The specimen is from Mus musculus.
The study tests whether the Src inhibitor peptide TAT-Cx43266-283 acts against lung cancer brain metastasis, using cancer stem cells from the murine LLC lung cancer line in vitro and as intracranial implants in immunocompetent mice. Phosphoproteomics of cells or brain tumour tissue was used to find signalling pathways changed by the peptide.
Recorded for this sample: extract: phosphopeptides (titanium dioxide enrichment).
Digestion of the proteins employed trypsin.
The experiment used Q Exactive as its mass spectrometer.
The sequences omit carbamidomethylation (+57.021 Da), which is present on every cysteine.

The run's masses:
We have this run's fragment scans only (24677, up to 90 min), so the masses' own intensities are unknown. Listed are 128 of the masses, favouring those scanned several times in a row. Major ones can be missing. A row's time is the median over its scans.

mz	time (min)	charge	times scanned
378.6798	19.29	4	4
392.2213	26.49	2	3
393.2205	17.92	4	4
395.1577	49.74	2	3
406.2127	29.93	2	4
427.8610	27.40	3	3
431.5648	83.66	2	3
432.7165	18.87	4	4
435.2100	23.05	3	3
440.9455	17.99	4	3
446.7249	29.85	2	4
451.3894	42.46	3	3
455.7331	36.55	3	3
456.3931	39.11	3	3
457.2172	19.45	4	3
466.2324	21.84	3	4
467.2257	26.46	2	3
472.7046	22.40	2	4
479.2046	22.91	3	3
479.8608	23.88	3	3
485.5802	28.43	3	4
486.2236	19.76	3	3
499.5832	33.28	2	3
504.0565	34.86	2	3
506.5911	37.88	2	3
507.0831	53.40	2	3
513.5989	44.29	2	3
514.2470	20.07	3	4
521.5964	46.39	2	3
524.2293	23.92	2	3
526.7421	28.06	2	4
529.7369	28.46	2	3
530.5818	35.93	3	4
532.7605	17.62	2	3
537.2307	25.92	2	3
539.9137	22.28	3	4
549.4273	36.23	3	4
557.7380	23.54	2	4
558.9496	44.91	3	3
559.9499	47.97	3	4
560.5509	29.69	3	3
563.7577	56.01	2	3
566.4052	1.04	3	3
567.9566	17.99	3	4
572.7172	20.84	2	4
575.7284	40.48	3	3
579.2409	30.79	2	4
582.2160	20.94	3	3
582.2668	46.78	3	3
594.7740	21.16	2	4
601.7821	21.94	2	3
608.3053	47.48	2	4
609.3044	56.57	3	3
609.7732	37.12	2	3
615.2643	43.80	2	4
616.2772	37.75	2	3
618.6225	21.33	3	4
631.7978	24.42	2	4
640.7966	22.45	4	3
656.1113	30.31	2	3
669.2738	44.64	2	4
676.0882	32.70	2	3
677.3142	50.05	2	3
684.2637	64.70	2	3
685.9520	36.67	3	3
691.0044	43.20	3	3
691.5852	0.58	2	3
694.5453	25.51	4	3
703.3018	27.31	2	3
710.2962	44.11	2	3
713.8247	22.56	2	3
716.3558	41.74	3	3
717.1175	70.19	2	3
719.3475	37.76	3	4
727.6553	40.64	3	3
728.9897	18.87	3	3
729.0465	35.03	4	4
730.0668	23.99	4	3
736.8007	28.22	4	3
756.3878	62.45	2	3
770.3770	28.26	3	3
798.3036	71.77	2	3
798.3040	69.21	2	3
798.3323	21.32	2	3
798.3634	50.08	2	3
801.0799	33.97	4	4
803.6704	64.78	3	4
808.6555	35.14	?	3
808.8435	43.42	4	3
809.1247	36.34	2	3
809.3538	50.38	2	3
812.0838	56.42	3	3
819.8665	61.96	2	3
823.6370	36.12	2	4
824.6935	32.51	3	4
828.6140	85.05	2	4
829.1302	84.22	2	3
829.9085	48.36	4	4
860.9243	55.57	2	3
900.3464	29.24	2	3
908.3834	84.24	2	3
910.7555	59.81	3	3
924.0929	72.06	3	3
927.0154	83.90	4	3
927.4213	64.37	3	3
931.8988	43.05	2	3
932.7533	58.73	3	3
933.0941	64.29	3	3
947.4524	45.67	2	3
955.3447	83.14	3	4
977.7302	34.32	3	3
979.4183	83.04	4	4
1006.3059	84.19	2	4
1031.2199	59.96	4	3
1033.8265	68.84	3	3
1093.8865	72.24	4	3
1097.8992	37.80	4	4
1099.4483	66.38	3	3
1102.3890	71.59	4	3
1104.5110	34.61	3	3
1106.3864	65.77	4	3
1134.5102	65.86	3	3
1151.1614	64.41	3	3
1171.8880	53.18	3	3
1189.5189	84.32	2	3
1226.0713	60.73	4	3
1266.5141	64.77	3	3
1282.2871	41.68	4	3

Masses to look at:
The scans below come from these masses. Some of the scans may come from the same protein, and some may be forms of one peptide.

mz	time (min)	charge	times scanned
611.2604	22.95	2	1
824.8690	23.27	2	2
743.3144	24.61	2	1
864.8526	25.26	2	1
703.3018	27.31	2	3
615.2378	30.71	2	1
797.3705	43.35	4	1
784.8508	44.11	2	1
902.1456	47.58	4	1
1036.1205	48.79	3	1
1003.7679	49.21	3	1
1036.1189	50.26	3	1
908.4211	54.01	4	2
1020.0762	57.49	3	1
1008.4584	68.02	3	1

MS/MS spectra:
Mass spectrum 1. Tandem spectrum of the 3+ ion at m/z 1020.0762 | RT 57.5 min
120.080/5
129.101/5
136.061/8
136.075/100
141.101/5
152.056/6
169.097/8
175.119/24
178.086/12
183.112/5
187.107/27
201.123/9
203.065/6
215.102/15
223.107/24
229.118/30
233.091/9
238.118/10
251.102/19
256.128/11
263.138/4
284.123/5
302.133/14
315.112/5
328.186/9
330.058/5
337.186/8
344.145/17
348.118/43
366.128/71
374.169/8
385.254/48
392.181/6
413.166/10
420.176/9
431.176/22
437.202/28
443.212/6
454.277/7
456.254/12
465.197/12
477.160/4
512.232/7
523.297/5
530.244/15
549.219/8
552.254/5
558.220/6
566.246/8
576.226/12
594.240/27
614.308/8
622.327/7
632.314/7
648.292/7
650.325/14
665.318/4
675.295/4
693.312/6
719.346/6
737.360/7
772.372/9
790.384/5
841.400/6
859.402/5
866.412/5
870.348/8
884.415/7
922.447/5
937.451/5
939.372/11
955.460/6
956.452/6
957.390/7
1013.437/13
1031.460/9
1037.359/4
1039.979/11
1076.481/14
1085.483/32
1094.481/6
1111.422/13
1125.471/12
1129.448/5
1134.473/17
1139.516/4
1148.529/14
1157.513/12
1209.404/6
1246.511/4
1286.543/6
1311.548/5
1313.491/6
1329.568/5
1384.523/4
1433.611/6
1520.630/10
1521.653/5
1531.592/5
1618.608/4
Explained peaks: y1 +R = 175.119, y3 +PL = 385.254, y4 +S[+79.9663] = 552.254, y7 +GTC = 870.348, y8 +S[+79.9663] = 1037.359, y10 +GD = 1209.404, b2 +YS = 251.102, b3 +D = 366.128, b4 +V = 465.197, b5 +E = 594.240, b6 +V = 693.312, b11 = 1148.529, y4-H3PO4 = 454.277, y5-H3PO4 = 614.308, y7-H3PO4 = 772.372, y8-H3PO4 = 939.372, y10-H3PO4 = 1111.422, y12-H3PO4 = 1313.491, y13-H3PO4 = 1384.523, y14-H3PO4 = 1531.592, y15-H3PO4 = 1618.608, y18-H3PO4²⁺ = 957.390, y22-H3PO4²⁺ = 1134.473, b2-H2O = 233.091, b3-H2O = 348.118, b5-H2O = 576.226, b6-H2O = 675.295, a2 = 223.107, a4 = 437.202, a5 = 566.246, internal PA-CO = 141.101, internal PA = 169.097, internal VT-H2O = 183.112, internal SV = 187.107, internal VT = 201.123, internal SD = 203.065, internal DV = 215.102, internal VE = 229.118, internal PAS-H2O = 238.118, internal PAS = 256.128, internal SDV-H2O = 284.123, internal SDV = 302.133, internal VEV = 328.186, internal DVE = 344.145, internal SDVE = 431.176, internal DVEV = 443.212, imm. F = 120.080, imm. Y = 136.075
ID: YSDVEVPASVTGHSFASDGDS[+79.9663]GTCS[+79.9663]PLR 0.75; or YSDVEVPASVTGHSFAS[+79.9663]DGDSGTCS[+79.9663]PLR 0.20
Localization is not certain.
From: Alpha-adducin (Add1, Q9QYC0)

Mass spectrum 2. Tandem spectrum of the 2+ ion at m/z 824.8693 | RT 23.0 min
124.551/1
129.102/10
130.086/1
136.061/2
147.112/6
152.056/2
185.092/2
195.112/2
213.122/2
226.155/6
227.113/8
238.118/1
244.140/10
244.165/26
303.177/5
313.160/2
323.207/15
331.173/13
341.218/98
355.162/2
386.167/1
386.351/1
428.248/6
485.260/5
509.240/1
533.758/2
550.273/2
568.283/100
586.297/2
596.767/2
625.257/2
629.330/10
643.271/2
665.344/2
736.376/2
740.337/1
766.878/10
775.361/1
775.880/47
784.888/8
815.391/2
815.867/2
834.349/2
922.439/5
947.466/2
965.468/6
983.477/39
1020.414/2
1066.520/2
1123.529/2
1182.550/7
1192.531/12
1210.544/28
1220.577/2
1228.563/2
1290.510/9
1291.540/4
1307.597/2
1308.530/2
Explained peaks: y1 +K = 147.112, y2 +P = 244.165, y3 +P = 341.218, y4 +S = 428.248, y7 +GSG = 629.330, y9 +GE = 815.391, y11 +PA = 983.477, b2 +SR = 244.140, b3 +S = 331.173, b8 = 834.349, b10 +GE = 1020.414, b14 = 1308.530, y1-H2O = 129.102, y1-NH3 = 130.086, y2-H2O = 226.155, y3-H2O = 323.207, y11-H2O = 965.468, y12-H3PO4 = 1066.520, y14-H3PO4 = 1220.577, b2-NH3 = 227.113, b3-H2O = 313.160, b6-H3PO4 = 568.283, b7-H3PO4 = 665.344, b8-H3PO4 = 736.376, b10-H3PO4 = 922.439, b14-H3PO4 = 1210.544, b14-H2O = 1290.510, b15-H3PO4 = 1307.597, a3 = 303.177, precursor-H3PO4²⁺ = 775.880, precursor-H2O²⁺ = 815.867, internal SP = 185.092, internal PP = 195.112, internal PAGE = 355.162
ID: SRSPGT[+79.9663]PAGEGSGSPPK 0.98
From: Alpha-adducin (Add1, Q9QYC0)

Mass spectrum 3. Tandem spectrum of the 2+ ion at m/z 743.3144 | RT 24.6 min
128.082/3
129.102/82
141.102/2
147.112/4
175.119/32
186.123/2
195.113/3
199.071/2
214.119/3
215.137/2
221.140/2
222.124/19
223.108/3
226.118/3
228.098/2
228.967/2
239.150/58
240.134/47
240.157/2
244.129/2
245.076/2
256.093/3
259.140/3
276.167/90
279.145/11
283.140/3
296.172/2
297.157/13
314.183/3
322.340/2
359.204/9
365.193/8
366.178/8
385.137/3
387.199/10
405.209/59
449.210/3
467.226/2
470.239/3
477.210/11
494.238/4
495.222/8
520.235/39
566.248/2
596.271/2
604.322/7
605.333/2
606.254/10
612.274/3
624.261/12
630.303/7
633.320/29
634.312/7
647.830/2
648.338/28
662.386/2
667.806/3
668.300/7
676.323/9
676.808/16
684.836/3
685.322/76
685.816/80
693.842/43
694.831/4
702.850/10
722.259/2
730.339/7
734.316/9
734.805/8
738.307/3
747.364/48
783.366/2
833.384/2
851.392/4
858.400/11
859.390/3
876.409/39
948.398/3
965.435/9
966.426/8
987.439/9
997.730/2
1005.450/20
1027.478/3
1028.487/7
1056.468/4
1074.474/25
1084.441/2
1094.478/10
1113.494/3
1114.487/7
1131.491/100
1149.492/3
Explained peaks: y1 +R = 175.119, y2 +T = 276.167, y3 +E = 405.209, y4 +D = 520.235, y5 +L = 633.320, y6 +N = 747.364, y7 +E = 876.409, y8 +E = 1005.450, b3 +QKG = 314.183, y2-NH3 = 259.140, y3-H2O = 387.199, y6-NH3 = 730.339, y7-H2O = 858.400, y8-H2O = 987.439, y9-H3PO4 = 1074.474, y10-H3PO4 = 1131.491, y10-H3PO4²⁺ = 566.248, y11-H3PO4²⁺ = 630.303, b2-H2O = 239.150, b2-NH3 = 240.134, b3-H2O = 296.172, b3-NH3 = 297.157, precursor-H2O²⁺ = 734.316, precursor-NH3²⁺ = 734.805, internal KG = 186.123, internal DE = 245.076
ID: QKGS[+79.9663]EENLDETR 0.99
From: Alpha-adducin (Add1, Q9QYC0)

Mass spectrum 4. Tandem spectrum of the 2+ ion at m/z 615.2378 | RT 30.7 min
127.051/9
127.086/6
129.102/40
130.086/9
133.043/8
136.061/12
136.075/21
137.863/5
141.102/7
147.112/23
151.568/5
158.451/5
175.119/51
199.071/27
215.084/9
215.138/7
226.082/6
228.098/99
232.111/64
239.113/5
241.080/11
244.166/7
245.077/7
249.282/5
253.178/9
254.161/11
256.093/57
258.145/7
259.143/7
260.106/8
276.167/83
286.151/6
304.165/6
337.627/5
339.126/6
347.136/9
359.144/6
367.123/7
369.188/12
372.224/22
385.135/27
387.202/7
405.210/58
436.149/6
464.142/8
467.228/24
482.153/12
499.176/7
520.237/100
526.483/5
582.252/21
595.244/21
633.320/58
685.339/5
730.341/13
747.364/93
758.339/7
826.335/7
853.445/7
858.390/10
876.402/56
Against scan 3, this peptide measures about 256.15 Da lighter. Recurring here: scan 3's y1, y2, y3, y4, y5, y6 and y7.
Explained peaks: y1 +R = 175.119, y2 +T = 276.167, y3 +E = 405.210, y4 +D = 520.237, y5 +L = 633.320, y6 +N = 747.364, y7 +E = 876.402, y2-NH3 = 259.143, y3-H2O = 387.202, y6-NH3 = 730.341, y7-H2O = 858.390, b2-H3PO4 = 127.051, b3-H3PO4 = 256.093, b4-H3PO4 = 385.135, b5-H3PO4 = 499.176, internal DE = 245.077
ID: GS[+79.9663]EENLDETR 0.99
From: Alpha-adducin (Add1, Q9QYC0)

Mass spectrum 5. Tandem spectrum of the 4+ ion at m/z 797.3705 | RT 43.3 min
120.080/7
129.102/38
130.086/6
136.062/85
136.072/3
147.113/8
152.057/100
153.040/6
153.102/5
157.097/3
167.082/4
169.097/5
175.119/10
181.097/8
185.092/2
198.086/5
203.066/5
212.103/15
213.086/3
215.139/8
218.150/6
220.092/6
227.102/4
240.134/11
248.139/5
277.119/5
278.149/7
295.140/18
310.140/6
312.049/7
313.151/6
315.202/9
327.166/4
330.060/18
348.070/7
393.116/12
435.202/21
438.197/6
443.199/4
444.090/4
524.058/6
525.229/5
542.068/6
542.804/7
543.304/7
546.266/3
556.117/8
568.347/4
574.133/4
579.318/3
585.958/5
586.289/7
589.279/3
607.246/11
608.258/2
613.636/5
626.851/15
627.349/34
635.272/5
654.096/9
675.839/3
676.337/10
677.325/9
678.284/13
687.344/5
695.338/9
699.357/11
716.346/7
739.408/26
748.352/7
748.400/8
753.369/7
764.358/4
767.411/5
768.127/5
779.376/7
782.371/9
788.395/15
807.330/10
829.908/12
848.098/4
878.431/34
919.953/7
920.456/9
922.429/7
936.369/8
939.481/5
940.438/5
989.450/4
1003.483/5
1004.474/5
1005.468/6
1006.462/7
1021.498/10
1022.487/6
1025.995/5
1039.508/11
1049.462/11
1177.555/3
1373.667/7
Explained peaks: y1 +K = 147.113, y2 +A = 218.150, y4 +GC = 435.202, y6 +GD = 607.246, y7 +A = 678.284, y8 +E = 807.330, y9 +E = 936.369, y10 +L = 1049.462, y10²⁺ = 525.229, y11 +K = 1177.555, y11²⁺ = 589.279, y13 +PV = 1373.667, y13²⁺ = 687.344, y16²⁺ +PST = 829.908, y17²⁺ +P = 878.431, y17³⁺ = 585.958, b7 = 782.371, b9 +SA = 940.438, b10 +V = 1039.508, b19²⁺ = 1005.468, y1-H2O = 129.102, y1-NH3 = 130.086, y18-H3PO4²⁺ = 919.953, b2-H2O = 240.134, b3-H2O = 327.166, b7-H2O = 764.358, b9-H2O = 922.429, b10-H2O = 1021.498, b10-NH3 = 1022.487, internal PPD = 310.140, internal PNT[+79.9663] = 393.116, internal PPDQ = 438.197, internal PPSTPV = 579.318, y17³⁺ 13C = 586.289, y18-H3PO4²⁺ 13C = 920.456
ID: EKSPPDQSAVPNT[+79.9663]PPSTPVKLEEAGDGCAK 0.99
From: a variant or close relative of Alpha-adducin (Add1, Q9QYC0)

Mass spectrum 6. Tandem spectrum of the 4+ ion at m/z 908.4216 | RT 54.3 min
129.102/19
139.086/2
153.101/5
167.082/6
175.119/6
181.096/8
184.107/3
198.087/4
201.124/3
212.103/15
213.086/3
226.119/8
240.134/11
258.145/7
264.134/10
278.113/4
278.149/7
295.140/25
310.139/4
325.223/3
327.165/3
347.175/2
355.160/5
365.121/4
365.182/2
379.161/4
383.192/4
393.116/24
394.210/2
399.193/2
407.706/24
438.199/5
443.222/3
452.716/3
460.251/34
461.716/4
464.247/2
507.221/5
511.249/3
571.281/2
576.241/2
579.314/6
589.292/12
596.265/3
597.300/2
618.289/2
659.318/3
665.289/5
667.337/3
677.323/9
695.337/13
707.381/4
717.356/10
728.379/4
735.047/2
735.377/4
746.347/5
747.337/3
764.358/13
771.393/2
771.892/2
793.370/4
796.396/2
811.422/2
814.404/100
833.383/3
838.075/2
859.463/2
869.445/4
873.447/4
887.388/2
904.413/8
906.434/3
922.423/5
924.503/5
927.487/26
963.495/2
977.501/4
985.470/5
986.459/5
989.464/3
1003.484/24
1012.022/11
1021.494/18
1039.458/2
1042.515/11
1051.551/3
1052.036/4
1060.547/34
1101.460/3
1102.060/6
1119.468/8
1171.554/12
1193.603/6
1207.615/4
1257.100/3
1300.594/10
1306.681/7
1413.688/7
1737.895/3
Explained peaks: y1 +R = 175.119, y4 +PTS = 460.251, y5 +E = 589.292, y6 +Q = 717.356, y7 +P = 814.404, y7²⁺ = 407.706, y8 +L = 927.487, y8²⁺ = 464.247, y9 +D = 1042.515, y10 +E = 1171.554, y11 +E = 1300.594, y12 +L = 1413.688, y13²⁺ +K = 771.393, y15 +PV = 1737.895, y15²⁺ = 869.445, y17²⁺ +ST = 963.495, y18²⁺ +P = 1012.022, y19²⁺ +P = 1060.547, y22³⁺ +PNT[+79.9663] = 838.075, b2 +EK = 258.145, b10 = 1119.468, y4-NH3 = 443.222, y5-H2O = 571.281, y7-H2O = 796.396, y7-NH3²⁺ = 399.193, y19-H2O²⁺ = 1051.551, y19-NH3²⁺ = 1052.036, y20-H3PO4²⁺ = 1102.060, y22-H3PO4²⁺ = 1207.615, b2-H2O = 240.134, b3-H3PO4 = 327.165, b7-H3PO4 = 764.358, b9-H3PO4 = 922.423, b9-H3PO4²⁺ = 461.716, b10-H3PO4 = 1021.494, b10-H2O = 1101.460, b10-H3PO4²⁺ = 511.249, internal PN-CO = 184.107, internal PN = 212.103, internal PD = 213.086, internal PQ = 226.119, internal PPD = 310.139, internal PVK = 325.223, internal PQE = 355.160, internal PPST = 383.192, internal PNT[+79.9663] = 393.116, internal PPDQ = 438.199, internal PPSTPV = 579.314, internal PPDQSA = 596.265, y13²⁺ 13C = 771.892
ID: EKS[+79.9663]PPDQSAVPNT[+79.9663]PPSTPVKLEEDLPQEPTSR 0.85; or EKSPPDQS[+79.9663]AVPNT[+79.9663]PPSTPVKLEEDLPQEPTSR 0.15
Localization is not certain.
From: Alpha-adducin (Add1, Q9QYC0)

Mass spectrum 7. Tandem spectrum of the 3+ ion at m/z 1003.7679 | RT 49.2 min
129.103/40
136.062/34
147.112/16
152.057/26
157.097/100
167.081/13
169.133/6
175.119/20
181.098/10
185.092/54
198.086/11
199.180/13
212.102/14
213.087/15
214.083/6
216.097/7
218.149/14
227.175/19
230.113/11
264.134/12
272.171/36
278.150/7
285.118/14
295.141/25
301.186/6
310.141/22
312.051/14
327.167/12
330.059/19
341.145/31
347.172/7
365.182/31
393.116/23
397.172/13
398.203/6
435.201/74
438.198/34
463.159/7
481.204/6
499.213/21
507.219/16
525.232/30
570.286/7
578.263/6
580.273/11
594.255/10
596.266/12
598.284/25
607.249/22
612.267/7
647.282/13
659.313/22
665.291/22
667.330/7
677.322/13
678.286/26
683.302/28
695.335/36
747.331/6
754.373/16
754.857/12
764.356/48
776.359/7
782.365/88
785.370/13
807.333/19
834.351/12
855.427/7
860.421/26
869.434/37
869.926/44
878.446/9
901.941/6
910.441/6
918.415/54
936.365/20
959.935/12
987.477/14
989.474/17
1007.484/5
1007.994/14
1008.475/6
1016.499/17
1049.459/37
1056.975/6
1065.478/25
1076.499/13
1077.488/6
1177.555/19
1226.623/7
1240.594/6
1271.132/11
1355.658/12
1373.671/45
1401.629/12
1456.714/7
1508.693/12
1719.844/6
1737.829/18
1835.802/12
Compared with scan 5, this peptide measures about 177.17 Da lighter. Recurring here: scan 5's y4, y6, y7, y8, y9, y10, y11 and y13.
Explained peaks: y1 +K = 147.112, y2 +A = 218.149, y4 +GC = 435.201, y6 +GD = 607.249, y7 +A = 678.286, y8 +E = 807.333, y9 +E = 936.365, y10 +L = 1049.459, y11 +K = 1177.555, y13 +PV = 1373.671, y17 = 1835.802, y17²⁺ = 918.415, b2 +SP = 185.092, b4 +PD = 397.172, b5 +Q = 525.232, b6 +S = 612.267, b7 +A = 683.302, b8 +V = 782.365, y1-H2O = 129.103, y11-H2O²⁺ = 580.273, y13-H2O = 1355.658, y14-H3PO4 = 1456.714, y17-H3PO4 = 1737.829, y17-H3PO4²⁺ = 869.434, y18-H3PO4²⁺ = 959.935, y20-H3PO4²⁺ = 1065.478, b2-H2O = 167.081, b3-H2O = 264.134, b5-H2O = 507.219, b6-H2O = 594.255, b7-H2O = 665.291, b8-H2O = 764.356, b11-H3PO4 = 1076.499, a2 = 157.097, a8 = 754.373, internal QS-H2O = 198.086, internal PN = 212.102, internal PD = 213.087, internal QS = 216.097, internal PPD = 310.141, internal PDQ = 341.145, internal PNT[+79.9663] = 393.116, internal PPDQ = 438.198, internal T[+79.9663]PPS = 463.159, internal PDQSA = 499.213, internal PPDQSA = 596.266, internal PDQSAV = 598.284
ID: SPPDQSAVPNT[+79.9663]PPST[+79.9663]PVKLEEAGDGCAK 0.80; or SPPDQSAVPNT[+79.9663]PPS[+79.9663]TPVKLEEAGDGCAK 0.15
Localization is not certain.
From: a variant or close relative of Alpha-adducin (Add1, Q9QYC0)

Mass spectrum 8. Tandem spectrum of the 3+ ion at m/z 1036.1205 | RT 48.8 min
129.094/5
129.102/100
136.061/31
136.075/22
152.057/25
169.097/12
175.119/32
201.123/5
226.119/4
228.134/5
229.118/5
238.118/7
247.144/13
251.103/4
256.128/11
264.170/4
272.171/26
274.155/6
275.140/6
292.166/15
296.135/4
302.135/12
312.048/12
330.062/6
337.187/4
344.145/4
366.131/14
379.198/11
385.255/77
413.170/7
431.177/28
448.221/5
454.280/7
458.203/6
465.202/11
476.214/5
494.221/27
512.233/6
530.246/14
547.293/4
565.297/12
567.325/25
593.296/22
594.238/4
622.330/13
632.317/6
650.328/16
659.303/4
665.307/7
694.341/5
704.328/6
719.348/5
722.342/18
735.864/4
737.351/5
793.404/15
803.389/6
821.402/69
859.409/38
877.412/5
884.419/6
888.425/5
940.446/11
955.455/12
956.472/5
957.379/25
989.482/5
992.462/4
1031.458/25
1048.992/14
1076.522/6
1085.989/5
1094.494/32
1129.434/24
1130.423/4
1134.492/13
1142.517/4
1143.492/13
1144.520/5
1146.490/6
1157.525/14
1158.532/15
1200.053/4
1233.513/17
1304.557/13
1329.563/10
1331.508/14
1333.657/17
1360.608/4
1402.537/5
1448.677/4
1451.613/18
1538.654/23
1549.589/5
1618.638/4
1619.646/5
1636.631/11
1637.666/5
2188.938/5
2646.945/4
Explained peaks: y1 +R = 175.119, y3 +PL = 385.255, y8 = 957.379, y10 +GD = 1129.434, y12 +SD = 1331.508, y13 +A = 1402.537, y14 +F = 1549.589, y15 +S = 1636.631, y21 = 2188.938, y22²⁺ +P = 1143.492, b2 +KY = 292.166, b3 +S = 379.198, b4 +D = 494.221, b5 +V = 593.296, b6 +E = 722.342, b7 +V = 821.402, b9 +PA = 989.482, b10 +S = 1076.522, b13 +VTG = 1333.657, b14²⁺ +H = 735.864, b17²⁺ +SFA = 888.425, y4-H3PO4 = 454.280, y8-H3PO4 = 859.409, y10-H3PO4 = 1031.458, y11-H3PO4 = 1146.490, y12-H3PO4 = 1233.513, y13-H3PO4 = 1304.557, y14-H3PO4 = 1451.613, y15-H3PO4 = 1538.654, y15-H2O = 1618.638, y22-H3PO4²⁺ = 1094.494, y22-H2O²⁺ = 1134.492, b2-H2O = 274.155, b2-NH3 = 275.140, b4-H2O = 476.214, b6-H2O = 704.328, b7-H2O = 803.389, b10-NH3²⁺ = 530.246, a2 = 264.170, a5 = 565.297, a6 = 694.341, a7 = 793.404, internal PA = 169.097, internal VT = 201.123, internal VE = 229.118, internal PAS-H2O = 238.118, internal YS = 251.103, internal PAS = 256.128, internal TGH = 296.135, internal SDV = 302.135, internal DVE = 344.145, internal YSD = 366.131, internal SDVE = 431.177, imm. Y = 136.075, y15-H2O 13C = 1619.646
ID: KYSDVEVPASVTGHSFASDGDSGTCS[+79.9663]PLR 0.50; or KYSDVEVPASVTGHSFASDGDS[+79.9663]GTCSPLR 0.25; or KYSDVEVPASVTGHSFASDGDSGT[+79.9663]CSPLR 0.20
Localization is not certain.
From: Alpha-adducin (Add1, Q9QYC0)

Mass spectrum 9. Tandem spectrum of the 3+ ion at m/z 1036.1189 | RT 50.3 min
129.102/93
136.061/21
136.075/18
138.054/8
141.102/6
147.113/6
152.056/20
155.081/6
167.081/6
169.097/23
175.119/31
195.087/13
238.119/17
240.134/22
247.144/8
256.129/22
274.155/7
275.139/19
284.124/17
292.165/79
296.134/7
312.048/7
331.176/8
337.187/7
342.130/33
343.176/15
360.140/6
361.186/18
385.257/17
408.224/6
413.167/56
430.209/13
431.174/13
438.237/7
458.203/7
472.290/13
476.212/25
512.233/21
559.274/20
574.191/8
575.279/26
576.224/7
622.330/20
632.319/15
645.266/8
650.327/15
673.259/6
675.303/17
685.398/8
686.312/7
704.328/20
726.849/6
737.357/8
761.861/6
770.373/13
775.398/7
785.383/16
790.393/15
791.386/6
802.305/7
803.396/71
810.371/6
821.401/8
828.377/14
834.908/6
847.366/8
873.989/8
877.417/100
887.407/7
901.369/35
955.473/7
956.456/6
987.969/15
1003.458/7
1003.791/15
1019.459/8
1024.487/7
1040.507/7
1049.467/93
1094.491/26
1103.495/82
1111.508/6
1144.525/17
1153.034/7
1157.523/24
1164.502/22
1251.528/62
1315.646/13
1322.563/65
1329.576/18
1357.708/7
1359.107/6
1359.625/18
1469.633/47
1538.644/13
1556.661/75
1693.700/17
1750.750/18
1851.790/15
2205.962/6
Explained peaks: y1 +R = 175.119, y3 +PL = 385.257, y4 +S = 472.290, y5 +C = 632.319, y7 +GT = 790.393, y8 +S = 877.417, y10 +GD = 1049.467, y11 +D = 1164.502, y12 +S = 1251.528, y13 +A = 1322.563, y14 +F = 1469.633, y15 +S = 1556.661, y16²⁺ +H = 847.366, y17 +G = 1750.750, y18 +T = 1851.790, y20²⁺ +SV = 1019.459, y22 +PA = 2205.962, y22²⁺ = 1103.495, y23²⁺ +V = 1153.034, b2 +KY = 292.165, b4 +S[+79.9663]D = 574.191, b5 +V = 673.259, b6 +E = 802.305, b7 +V = 901.369, y8-H2O²⁺ = 430.209, y15-H2O = 1538.644, y22-H2O²⁺ = 1094.491, y23-NH3²⁺ = 1144.525, y27-H3PO4²⁺ = 1359.107, b2-H2O = 274.155, b2-NH3 = 275.139, b3-H3PO4 = 361.186, b4-H3PO4 = 476.212, b5-H3PO4 = 575.279, b6-H3PO4 = 704.328, b7-H3PO4 = 803.396, b13-H3PO4 = 1315.646, b15-H3PO4²⁺ = 770.373, a3 = 431.174, a5 = 645.266, precursor-H3PO4³⁺ = 1003.458, internal PA-CO = 141.102, internal PA = 169.097, internal GH = 195.087, internal PAS-H2O = 238.119, internal PAS = 256.129, internal TGH = 296.134, imm. Y = 136.075, precursor-H3PO4³⁺ 13C = 1003.791
ID: KYS[+79.9663]DVEVPASVTGHSFASDGDSGTCSPLR 0.99
From: Alpha-adducin (Add1, Q9QYC0)

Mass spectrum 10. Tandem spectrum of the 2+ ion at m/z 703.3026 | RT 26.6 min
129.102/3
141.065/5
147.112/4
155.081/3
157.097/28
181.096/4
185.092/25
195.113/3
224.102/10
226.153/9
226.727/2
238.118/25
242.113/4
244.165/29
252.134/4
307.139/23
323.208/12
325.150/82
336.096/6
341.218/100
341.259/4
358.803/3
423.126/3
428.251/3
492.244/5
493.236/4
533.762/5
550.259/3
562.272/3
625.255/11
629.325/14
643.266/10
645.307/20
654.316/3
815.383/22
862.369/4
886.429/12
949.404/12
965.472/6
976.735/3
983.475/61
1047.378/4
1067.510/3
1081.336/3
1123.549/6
Against scan 2, this peptide measures about 243.13 Da lighter. Shared peaks include scan 2's y1, y2, y3, y4, y7, y9 and y11.
Explained peaks: y1 +K = 147.112, y2 +P = 244.165, y3 +P = 341.218, y4 +S = 428.251, y7 +GSG = 629.325, y9 +GE = 815.383, y10 +A = 886.429, y11 +P = 983.475, y11²⁺ = 492.244, b2 +SP = 185.092, b3 +G = 242.113, b4 +T[+79.9663] = 423.126, y1-H2O = 129.102, y2-H2O = 226.153, y3-H2O = 323.208, y11-H2O = 965.472, y12-H3PO4²⁺ = 533.762, y13-H3PO4 = 1123.549, y13-H3PO4²⁺ = 562.272, b3-H2O = 224.102, b4-H3PO4 = 325.150, b6-H3PO4 = 493.236, b7-H3PO4 = 550.259, b12-H2O = 1047.378, a2 = 157.097, precursor-H3PO4²⁺ = 654.316, internal PG = 155.081, internal PP = 195.113, internal PGT[+79.9663] = 336.096
ID: SPGT[+79.9663]PAGEGSGSPPK 0.99
From: Alpha-adducin (Add1, Q9QYC0)

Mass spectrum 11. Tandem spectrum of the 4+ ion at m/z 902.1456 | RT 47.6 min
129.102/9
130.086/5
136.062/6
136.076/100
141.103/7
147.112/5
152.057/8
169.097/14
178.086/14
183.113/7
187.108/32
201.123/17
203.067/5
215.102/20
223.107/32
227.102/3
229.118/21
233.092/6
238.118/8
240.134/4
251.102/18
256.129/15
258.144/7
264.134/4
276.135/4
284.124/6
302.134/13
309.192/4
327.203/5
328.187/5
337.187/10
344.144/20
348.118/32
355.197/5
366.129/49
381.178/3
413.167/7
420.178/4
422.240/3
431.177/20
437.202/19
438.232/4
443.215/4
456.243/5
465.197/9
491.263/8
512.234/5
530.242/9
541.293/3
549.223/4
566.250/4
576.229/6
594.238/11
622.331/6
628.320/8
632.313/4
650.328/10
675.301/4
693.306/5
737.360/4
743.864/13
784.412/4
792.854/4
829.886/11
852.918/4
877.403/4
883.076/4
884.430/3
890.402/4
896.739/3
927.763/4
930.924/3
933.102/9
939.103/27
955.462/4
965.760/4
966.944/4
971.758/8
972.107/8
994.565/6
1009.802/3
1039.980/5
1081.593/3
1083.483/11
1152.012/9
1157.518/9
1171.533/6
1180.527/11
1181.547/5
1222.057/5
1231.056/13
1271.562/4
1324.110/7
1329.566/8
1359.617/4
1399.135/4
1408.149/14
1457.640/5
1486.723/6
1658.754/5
Explained peaks: y1 +K = 147.112, y3 +FQ = 422.240, y13²⁺ = 792.854, y24²⁺ = 1329.566, y27³⁺ +PAS = 971.758, b2 +YS = 251.102, b3 +D = 366.129, b4 +V = 465.197, b5 +E = 594.238, b6 +V = 693.306, y1-H2O = 129.102, y1-NH3 = 130.086, y2-NH3 = 258.144, y4-H3PO4 = 491.263, y5-H3PO4 = 628.320, y6-H3PO4 = 784.412, y8-H3PO4 = 994.565, y9-H3PO4 = 1081.593, y9-H3PO4²⁺ = 541.293, y13-H3PO4 = 1486.723, y13-H3PO4²⁺ = 743.864, y15-H3PO4 = 1658.754, y15-H3PO4²⁺ = 829.886, y17-H3PO4²⁺ = 930.924, y19-H3PO4²⁺ = 1039.980, y21-H3PO4²⁺ = 1152.012, y22-H3PO4²⁺ = 1180.527, y23-H3PO4²⁺ = 1231.056, y25-H3PO4²⁺ = 1324.110, y26-H3PO4²⁺ = 1359.617, y27-H3PO4²⁺ = 1408.149, b2-H2O = 233.092, b3-H2O = 348.118, b5-H2O = 576.229, b6-H2O = 675.301, a2 = 223.107, a4 = 437.202, internal PA-CO = 141.103, internal PA = 169.097, internal VT-H2O = 183.113, internal SV = 187.108, internal VT = 201.123, internal SD = 203.067, internal DV = 215.102, internal VE = 229.118, internal PAS-H2O = 238.118, internal PAS = 256.129, internal FQ = 276.135, internal SDV-H2O = 284.124, internal SDV = 302.134, internal VEV = 328.187, internal DVE = 344.144, internal VPAS = 355.197, internal SDVE = 431.177, internal DVEV = 443.215, internal PASVT = 456.243, imm. Y = 136.076
ID: YSDVEVPASVTGHSFASDGDSGTCSPLRHS[+79.9663]FQK 0.95
From: Alpha-adducin (Add1, Q9QYC0)

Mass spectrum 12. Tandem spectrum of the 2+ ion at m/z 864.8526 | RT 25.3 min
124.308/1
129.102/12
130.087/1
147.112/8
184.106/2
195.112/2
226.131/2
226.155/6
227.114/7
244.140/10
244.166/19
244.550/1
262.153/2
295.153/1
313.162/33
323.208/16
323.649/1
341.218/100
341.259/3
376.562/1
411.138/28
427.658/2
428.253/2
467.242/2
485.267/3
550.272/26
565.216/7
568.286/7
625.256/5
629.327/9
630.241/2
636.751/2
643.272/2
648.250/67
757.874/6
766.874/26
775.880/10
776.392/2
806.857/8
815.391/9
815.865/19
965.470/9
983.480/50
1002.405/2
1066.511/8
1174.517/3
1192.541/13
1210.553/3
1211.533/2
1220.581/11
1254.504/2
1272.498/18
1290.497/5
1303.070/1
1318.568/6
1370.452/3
Relative to scan 2, this peptide measures about 79.97 Da heavier. Shared peaks include that scan's b2, y1, y2, y3, y4, y7, y9 and y11. Moved by the same mass: scan 2's b3 to 411.138.
Explained peaks: y1 +K = 147.112, y2 +P = 244.166, y3 +P = 341.218, y4 +S = 428.253, y5 +G = 485.267, y7 +GS = 629.327, y9 +GE = 815.391, y11 +PA = 983.480, y14 +PGT[+79.9663] = 1318.568, b2 +SR = 244.140, b3 +S[+79.9663] = 411.138, b5 +PG = 565.216, y1-H2O = 129.102, y1-NH3 = 130.087, y2-H2O = 226.155, y3-H2O = 323.208, y11-H2O = 965.470, y12-H3PO4 = 1066.511, y14-H3PO4 = 1220.581, b2-H2O = 226.131, b2-NH3 = 227.114, b3-H3PO4 = 313.162, b5-H3PO4 = 467.242, b6-H3PO4 = 648.250, b10-H3PO4 = 1002.405, b14-H3PO4 = 1290.497, precursor-H3PO4²⁺ = 815.865, internal PP = 195.112
ID: SRS[+79.9663]PGT[+79.9663]PAGEGSGSPPK 0.99
From: Alpha-adducin (Add1, Q9QYC0)

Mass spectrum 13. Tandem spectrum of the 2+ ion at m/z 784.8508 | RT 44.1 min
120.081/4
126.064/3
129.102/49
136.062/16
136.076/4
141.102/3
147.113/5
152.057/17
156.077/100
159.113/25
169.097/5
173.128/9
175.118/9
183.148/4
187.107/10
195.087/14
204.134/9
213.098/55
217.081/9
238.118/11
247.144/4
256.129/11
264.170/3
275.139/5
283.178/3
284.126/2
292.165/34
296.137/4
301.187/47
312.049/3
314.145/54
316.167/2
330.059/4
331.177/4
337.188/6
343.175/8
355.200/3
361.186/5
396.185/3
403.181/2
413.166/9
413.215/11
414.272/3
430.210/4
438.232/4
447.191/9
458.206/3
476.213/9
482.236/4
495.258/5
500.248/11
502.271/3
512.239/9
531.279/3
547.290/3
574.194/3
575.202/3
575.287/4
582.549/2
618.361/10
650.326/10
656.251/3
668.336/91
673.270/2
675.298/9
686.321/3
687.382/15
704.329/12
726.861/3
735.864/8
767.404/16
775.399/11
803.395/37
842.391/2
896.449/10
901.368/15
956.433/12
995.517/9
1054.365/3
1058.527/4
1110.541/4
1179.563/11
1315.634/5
Compared with scan 9, the neutral mass is about 1537.65 Da lighter. Recurring here: that scan's b2, b4 and b7. Moved by the same mass: scan 9's y17 to 213.098 (y2 here), y18 to 314.145 (y3 here).
Explained peaks: y1 +H = 156.077, y2 +G = 213.098, y3 +T = 314.145, y4 +V = 413.215, y5 +S = 500.248, y7 +PA = 668.336, y8 +V = 767.404, y9 +E = 896.449, y10 +V = 995.517, y11 +D = 1110.541, b2 +KY = 292.165, b4 +S[+79.9663]D = 574.194, b7 +VEV = 901.368, y2-H2O = 195.087, y3-H2O = 296.137, y5-H2O = 482.236, y7-H2O = 650.326, y12-H3PO4 = 1179.563, b2-NH3 = 275.139, b3-H3PO4 = 361.186, b4-H3PO4 = 476.213, b5-H3PO4 = 575.287, b6-H3PO4 = 704.329, b7-H3PO4 = 803.395, a2 = 264.170, precursor-H3PO4²⁺ = 735.864, internal PA-CO = 141.102, internal SV-CO = 159.113, internal PA = 169.097, internal SV = 187.107, internal PAS-H2O = 238.118, internal PAS = 256.129, internal VPAS = 355.200, imm. Y = 136.076
ID: KYS[+79.9663]DVEVPASVTGH 0.99
From: Alpha-adducin (Add1, Q9QYC0)

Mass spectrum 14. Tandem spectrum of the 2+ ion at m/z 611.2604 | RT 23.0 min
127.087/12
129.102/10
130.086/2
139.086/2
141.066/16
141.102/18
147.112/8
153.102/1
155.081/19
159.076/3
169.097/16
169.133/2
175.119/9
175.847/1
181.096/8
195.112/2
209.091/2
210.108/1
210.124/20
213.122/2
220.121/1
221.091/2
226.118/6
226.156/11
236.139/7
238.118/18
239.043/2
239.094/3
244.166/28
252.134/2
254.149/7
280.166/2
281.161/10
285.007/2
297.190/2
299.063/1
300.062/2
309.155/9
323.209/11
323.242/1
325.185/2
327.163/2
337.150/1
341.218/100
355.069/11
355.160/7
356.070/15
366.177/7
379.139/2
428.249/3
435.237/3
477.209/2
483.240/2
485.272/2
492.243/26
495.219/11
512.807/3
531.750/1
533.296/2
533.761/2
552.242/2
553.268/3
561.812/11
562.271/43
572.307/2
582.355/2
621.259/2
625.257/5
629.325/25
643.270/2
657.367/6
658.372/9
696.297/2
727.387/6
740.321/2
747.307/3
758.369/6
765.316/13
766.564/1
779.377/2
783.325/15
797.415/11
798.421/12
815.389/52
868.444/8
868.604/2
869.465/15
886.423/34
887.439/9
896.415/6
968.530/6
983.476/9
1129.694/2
Compared with scan 10, the neutral mass is about 184.08 Da lighter. Recurring here: that scan's y2, y3, y4, y7, y9, y10, y11 and y11²⁺. Shifted by that mass: scan 10's b4 to 239.043 (b2 here).
Explained peaks: y1 +K = 147.112, y2 +P = 244.166, y3 +P = 341.218, y4 +S = 428.249, y5 +G = 485.272, y6 +S = 572.307, y7 +G = 629.325, y8 +E = 758.369, y9 +G = 815.389, y10 +A = 886.423, y11 +P = 983.476, y11²⁺ = 492.243, b2 +GT[+79.9663] = 239.043, y1-H2O = 129.102, y1-NH3 = 130.086, y2-H2O = 226.156, y3-H2O = 323.209, y11-H2O²⁺ = 483.240, y12-H3PO4²⁺ = 533.761, b2-H3PO4 = 141.066, b3-H3PO4 = 238.118, b4-H3PO4 = 309.155, b5-H3PO4 = 366.177, b6-H3PO4 = 495.219, b7-H3PO4 = 552.242, b9-H3PO4 = 696.297, b10-H3PO4 = 783.325, precursor-H3PO4²⁺ = 562.271, internal PA-CO = 141.102, internal PA = 169.097, internal PP = 195.112, internal PAG = 226.118, internal PAGE = 355.160
ID: GT[+79.9663]PAGEGSGSPPK 0.99
From: Alpha-adducin (Add1, Q9QYC0)

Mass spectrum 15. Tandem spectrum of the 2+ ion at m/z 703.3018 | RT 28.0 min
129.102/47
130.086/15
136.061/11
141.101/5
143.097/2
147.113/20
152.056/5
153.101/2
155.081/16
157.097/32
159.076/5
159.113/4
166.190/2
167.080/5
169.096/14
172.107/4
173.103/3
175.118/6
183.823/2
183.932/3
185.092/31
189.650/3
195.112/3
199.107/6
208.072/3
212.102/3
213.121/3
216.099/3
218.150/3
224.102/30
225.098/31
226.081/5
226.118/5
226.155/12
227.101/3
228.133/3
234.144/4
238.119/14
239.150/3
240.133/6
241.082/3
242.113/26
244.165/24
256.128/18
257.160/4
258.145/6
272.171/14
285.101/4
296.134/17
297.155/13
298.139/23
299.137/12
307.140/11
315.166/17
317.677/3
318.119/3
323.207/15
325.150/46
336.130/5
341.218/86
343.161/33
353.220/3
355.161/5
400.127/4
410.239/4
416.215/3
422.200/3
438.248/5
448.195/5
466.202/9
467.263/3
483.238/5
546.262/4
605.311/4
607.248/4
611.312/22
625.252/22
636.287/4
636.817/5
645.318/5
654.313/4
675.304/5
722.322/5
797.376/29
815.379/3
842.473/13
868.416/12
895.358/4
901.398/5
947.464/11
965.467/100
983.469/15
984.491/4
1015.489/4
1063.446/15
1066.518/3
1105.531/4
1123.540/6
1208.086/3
The same precursor as scan 10. A modification may sit on another residue here, which would move the fragments between the two sites. The peaks in common include that scan's b2, b3, y1, y2 and y3.
Explained peaks: y1 +K = 147.113, y2 +P = 244.165, y3 +P = 341.218, y9 = 895.358, y11 +PA = 1063.446, b2 +SP = 185.092, b3 +G = 242.113, b4 +T = 343.161, y1-H2O = 129.102, y1-NH3 = 130.086, y2-H2O = 226.155, y3-H2O = 323.207, y4-H3PO4 = 410.239, y5-H3PO4 = 467.263, y7-H3PO4 = 611.312, y9-H3PO4 = 797.376, y10-H3PO4 = 868.416, y11-H3PO4 = 965.467, y11-H3PO4²⁺ = 483.238, y12-H3PO4 = 1066.518, y13-H3PO4 = 1123.540, b2-H2O = 167.080, b3-H2O = 224.102, b4-H2O = 325.150, b5-H2O = 422.200, a2 = 157.097, a4 = 315.166, precursor-H3PO4²⁺ = 654.313, internal PA-CO = 141.101, internal PG = 155.081, internal GT = 159.076, internal PA = 169.096, internal PP = 195.112, internal TP = 199.107, internal PAG = 226.118, internal PGT-H2O = 238.119, internal PGT = 256.128, internal PAGE = 355.161
ID: SPGTPAGEGSGS[+79.9663]PPK 0.90; or SPGTPAGEGS[+79.9663]GSPPK 0.05
Localization is not certain.
From: Alpha-adducin (Add1, Q9QYC0)

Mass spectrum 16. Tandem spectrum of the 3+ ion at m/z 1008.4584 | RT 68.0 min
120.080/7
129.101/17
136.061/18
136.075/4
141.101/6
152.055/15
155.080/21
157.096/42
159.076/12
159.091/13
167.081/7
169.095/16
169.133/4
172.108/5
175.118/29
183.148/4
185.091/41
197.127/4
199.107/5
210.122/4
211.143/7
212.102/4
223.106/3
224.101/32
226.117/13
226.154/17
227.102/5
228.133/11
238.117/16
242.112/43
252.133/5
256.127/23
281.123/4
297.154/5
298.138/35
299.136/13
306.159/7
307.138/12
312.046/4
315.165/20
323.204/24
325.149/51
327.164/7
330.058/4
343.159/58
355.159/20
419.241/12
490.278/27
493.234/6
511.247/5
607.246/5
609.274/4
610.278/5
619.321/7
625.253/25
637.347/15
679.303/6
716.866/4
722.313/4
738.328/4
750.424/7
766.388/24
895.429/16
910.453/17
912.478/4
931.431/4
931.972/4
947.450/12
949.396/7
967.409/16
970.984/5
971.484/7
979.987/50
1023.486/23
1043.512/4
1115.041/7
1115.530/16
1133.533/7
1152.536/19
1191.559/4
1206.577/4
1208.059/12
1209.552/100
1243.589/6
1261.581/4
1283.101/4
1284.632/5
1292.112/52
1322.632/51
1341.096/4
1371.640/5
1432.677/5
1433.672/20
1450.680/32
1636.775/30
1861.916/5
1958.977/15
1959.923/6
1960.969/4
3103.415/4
Compared with scan 10, the neutral mass is about 1617.76 Da heavier. The peaks in common include that scan's b2 and b3. Moved by the same mass: scan 10's y2 to 1861.916 (y15 here), y3 to 1958.977 (y16 here).
Explained peaks: y1 +R = 175.118, y2 +M = 306.159, y3 +L = 419.241, y3²⁺ = 210.122, y4 +A = 490.278, y5 +E = 619.321, y6 +F = 766.388, y7 +E = 895.429, y8 +Q = 1023.486, y9 +E = 1152.536, y10 +G = 1209.552, y11 +I = 1322.632, y12 +Q = 1450.680, y13 +W = 1636.775, y15 +PK = 1861.916, y16 +P = 1958.977, y16²⁺ = 979.987, y24²⁺ = 1341.096, b2 +SP = 185.091, b3 +G = 242.112, b4 +T = 343.159, b6 +PA = 511.247, y12-H2O = 1432.677, y12-NH3 = 1433.672, y16-H2O²⁺ = 970.984, y16-NH3²⁺ = 971.484, y20-H3PO4²⁺ = 1115.041, y22-H3PO4²⁺ = 1208.059, y23-H3PO4²⁺ = 1243.589, y24-H3PO4²⁺ = 1292.112, b2-H2O = 167.081, b3-H2O = 224.101, b4-H2O = 325.149, b6-H2O = 493.234, b8-H2O = 679.303, b12-H3PO4 = 967.409, a2 = 157.096, a4 = 315.165, internal PA-CO = 141.101, internal PG = 155.080, internal GT = 159.076, internal PA = 169.095, internal TP = 199.107, internal PAG = 226.117, internal PK = 226.154, internal PGT-H2O = 238.117, internal PGT = 256.127, internal PPK = 323.204, internal GTPA = 327.164, internal PAGE = 355.159, internal PPKWQ = 637.347, internal PPKWQI = 750.424, imm. F = 120.080, imm. W = 159.091
ID: SPGTPAGEGSGS[+79.9663]PPKWQIGEQEFEALMR 0.55; or SPGTPAGEGS[+79.9663]GSPPKWQIGEQEFEALMR 0.45
Localization is not certain.
From: Alpha-adducin (Add1, Q9QYC0)

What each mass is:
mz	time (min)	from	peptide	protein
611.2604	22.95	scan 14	GT[+79.9663]PAGEGSGSPPK	Add1
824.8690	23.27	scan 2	SRSPGT[+79.9663]PAGEGSGSPPK	Add1
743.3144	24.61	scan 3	QKGS[+79.9663]EENLDETR	Add1
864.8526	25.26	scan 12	SRS[+79.9663]PGT[+79.9663]PAGEGSGSPPK	Add1
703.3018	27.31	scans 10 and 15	SPGT[+79.9663]PAGEGSGSPPK	Add1
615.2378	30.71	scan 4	GS[+79.9663]EENLDETR	Add1
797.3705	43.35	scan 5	EKSPPDQSAVPNT[+79.9663]PPSTPVKLEEAGDGCAK	a variant or close relative of Add1
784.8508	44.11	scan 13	KYS[+79.9663]DVEVPASVTGH	Add1
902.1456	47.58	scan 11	YSDVEVPASVTGHSFASDGDSGTCSPLRHS[+79.9663]FQK	Add1
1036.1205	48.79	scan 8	KYSDVEVPASVTGHSFASDGDSGTCS[+79.9663]PLR (site uncertain)	Add1
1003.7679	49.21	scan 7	SPPDQSAVPNT[+79.9663]PPST[+79.9663]PVKLEEAGDGCAK (site uncertain)	a variant or close relative of Add1
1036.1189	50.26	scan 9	KYS[+79.9663]DVEVPASVTGHSFASDGDSGTCSPLR	Add1
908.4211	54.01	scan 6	EKS[+79.9663]PPDQSAVPNT[+79.9663]PPSTPVKLEEDLPQEPTSR (site uncertain)	Add1
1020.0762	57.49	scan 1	YSDVEVPASVTGHSFASDGDS[+79.9663]GTCS[+79.9663]PLR (site uncertain)	Add1
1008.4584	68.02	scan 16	SPGTPAGEGSGS[+79.9663]PPKWQIGEQEFEALMR (site uncertain)	Add1

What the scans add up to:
- Scans 1, 2, 3, 4, 5, 6, 7, 8, 9, 10, 11, 12, 13, 14, 15 and 16: 13 peptides of Alpha-adducin (Add1, Q9QYC0) or of its close relatives.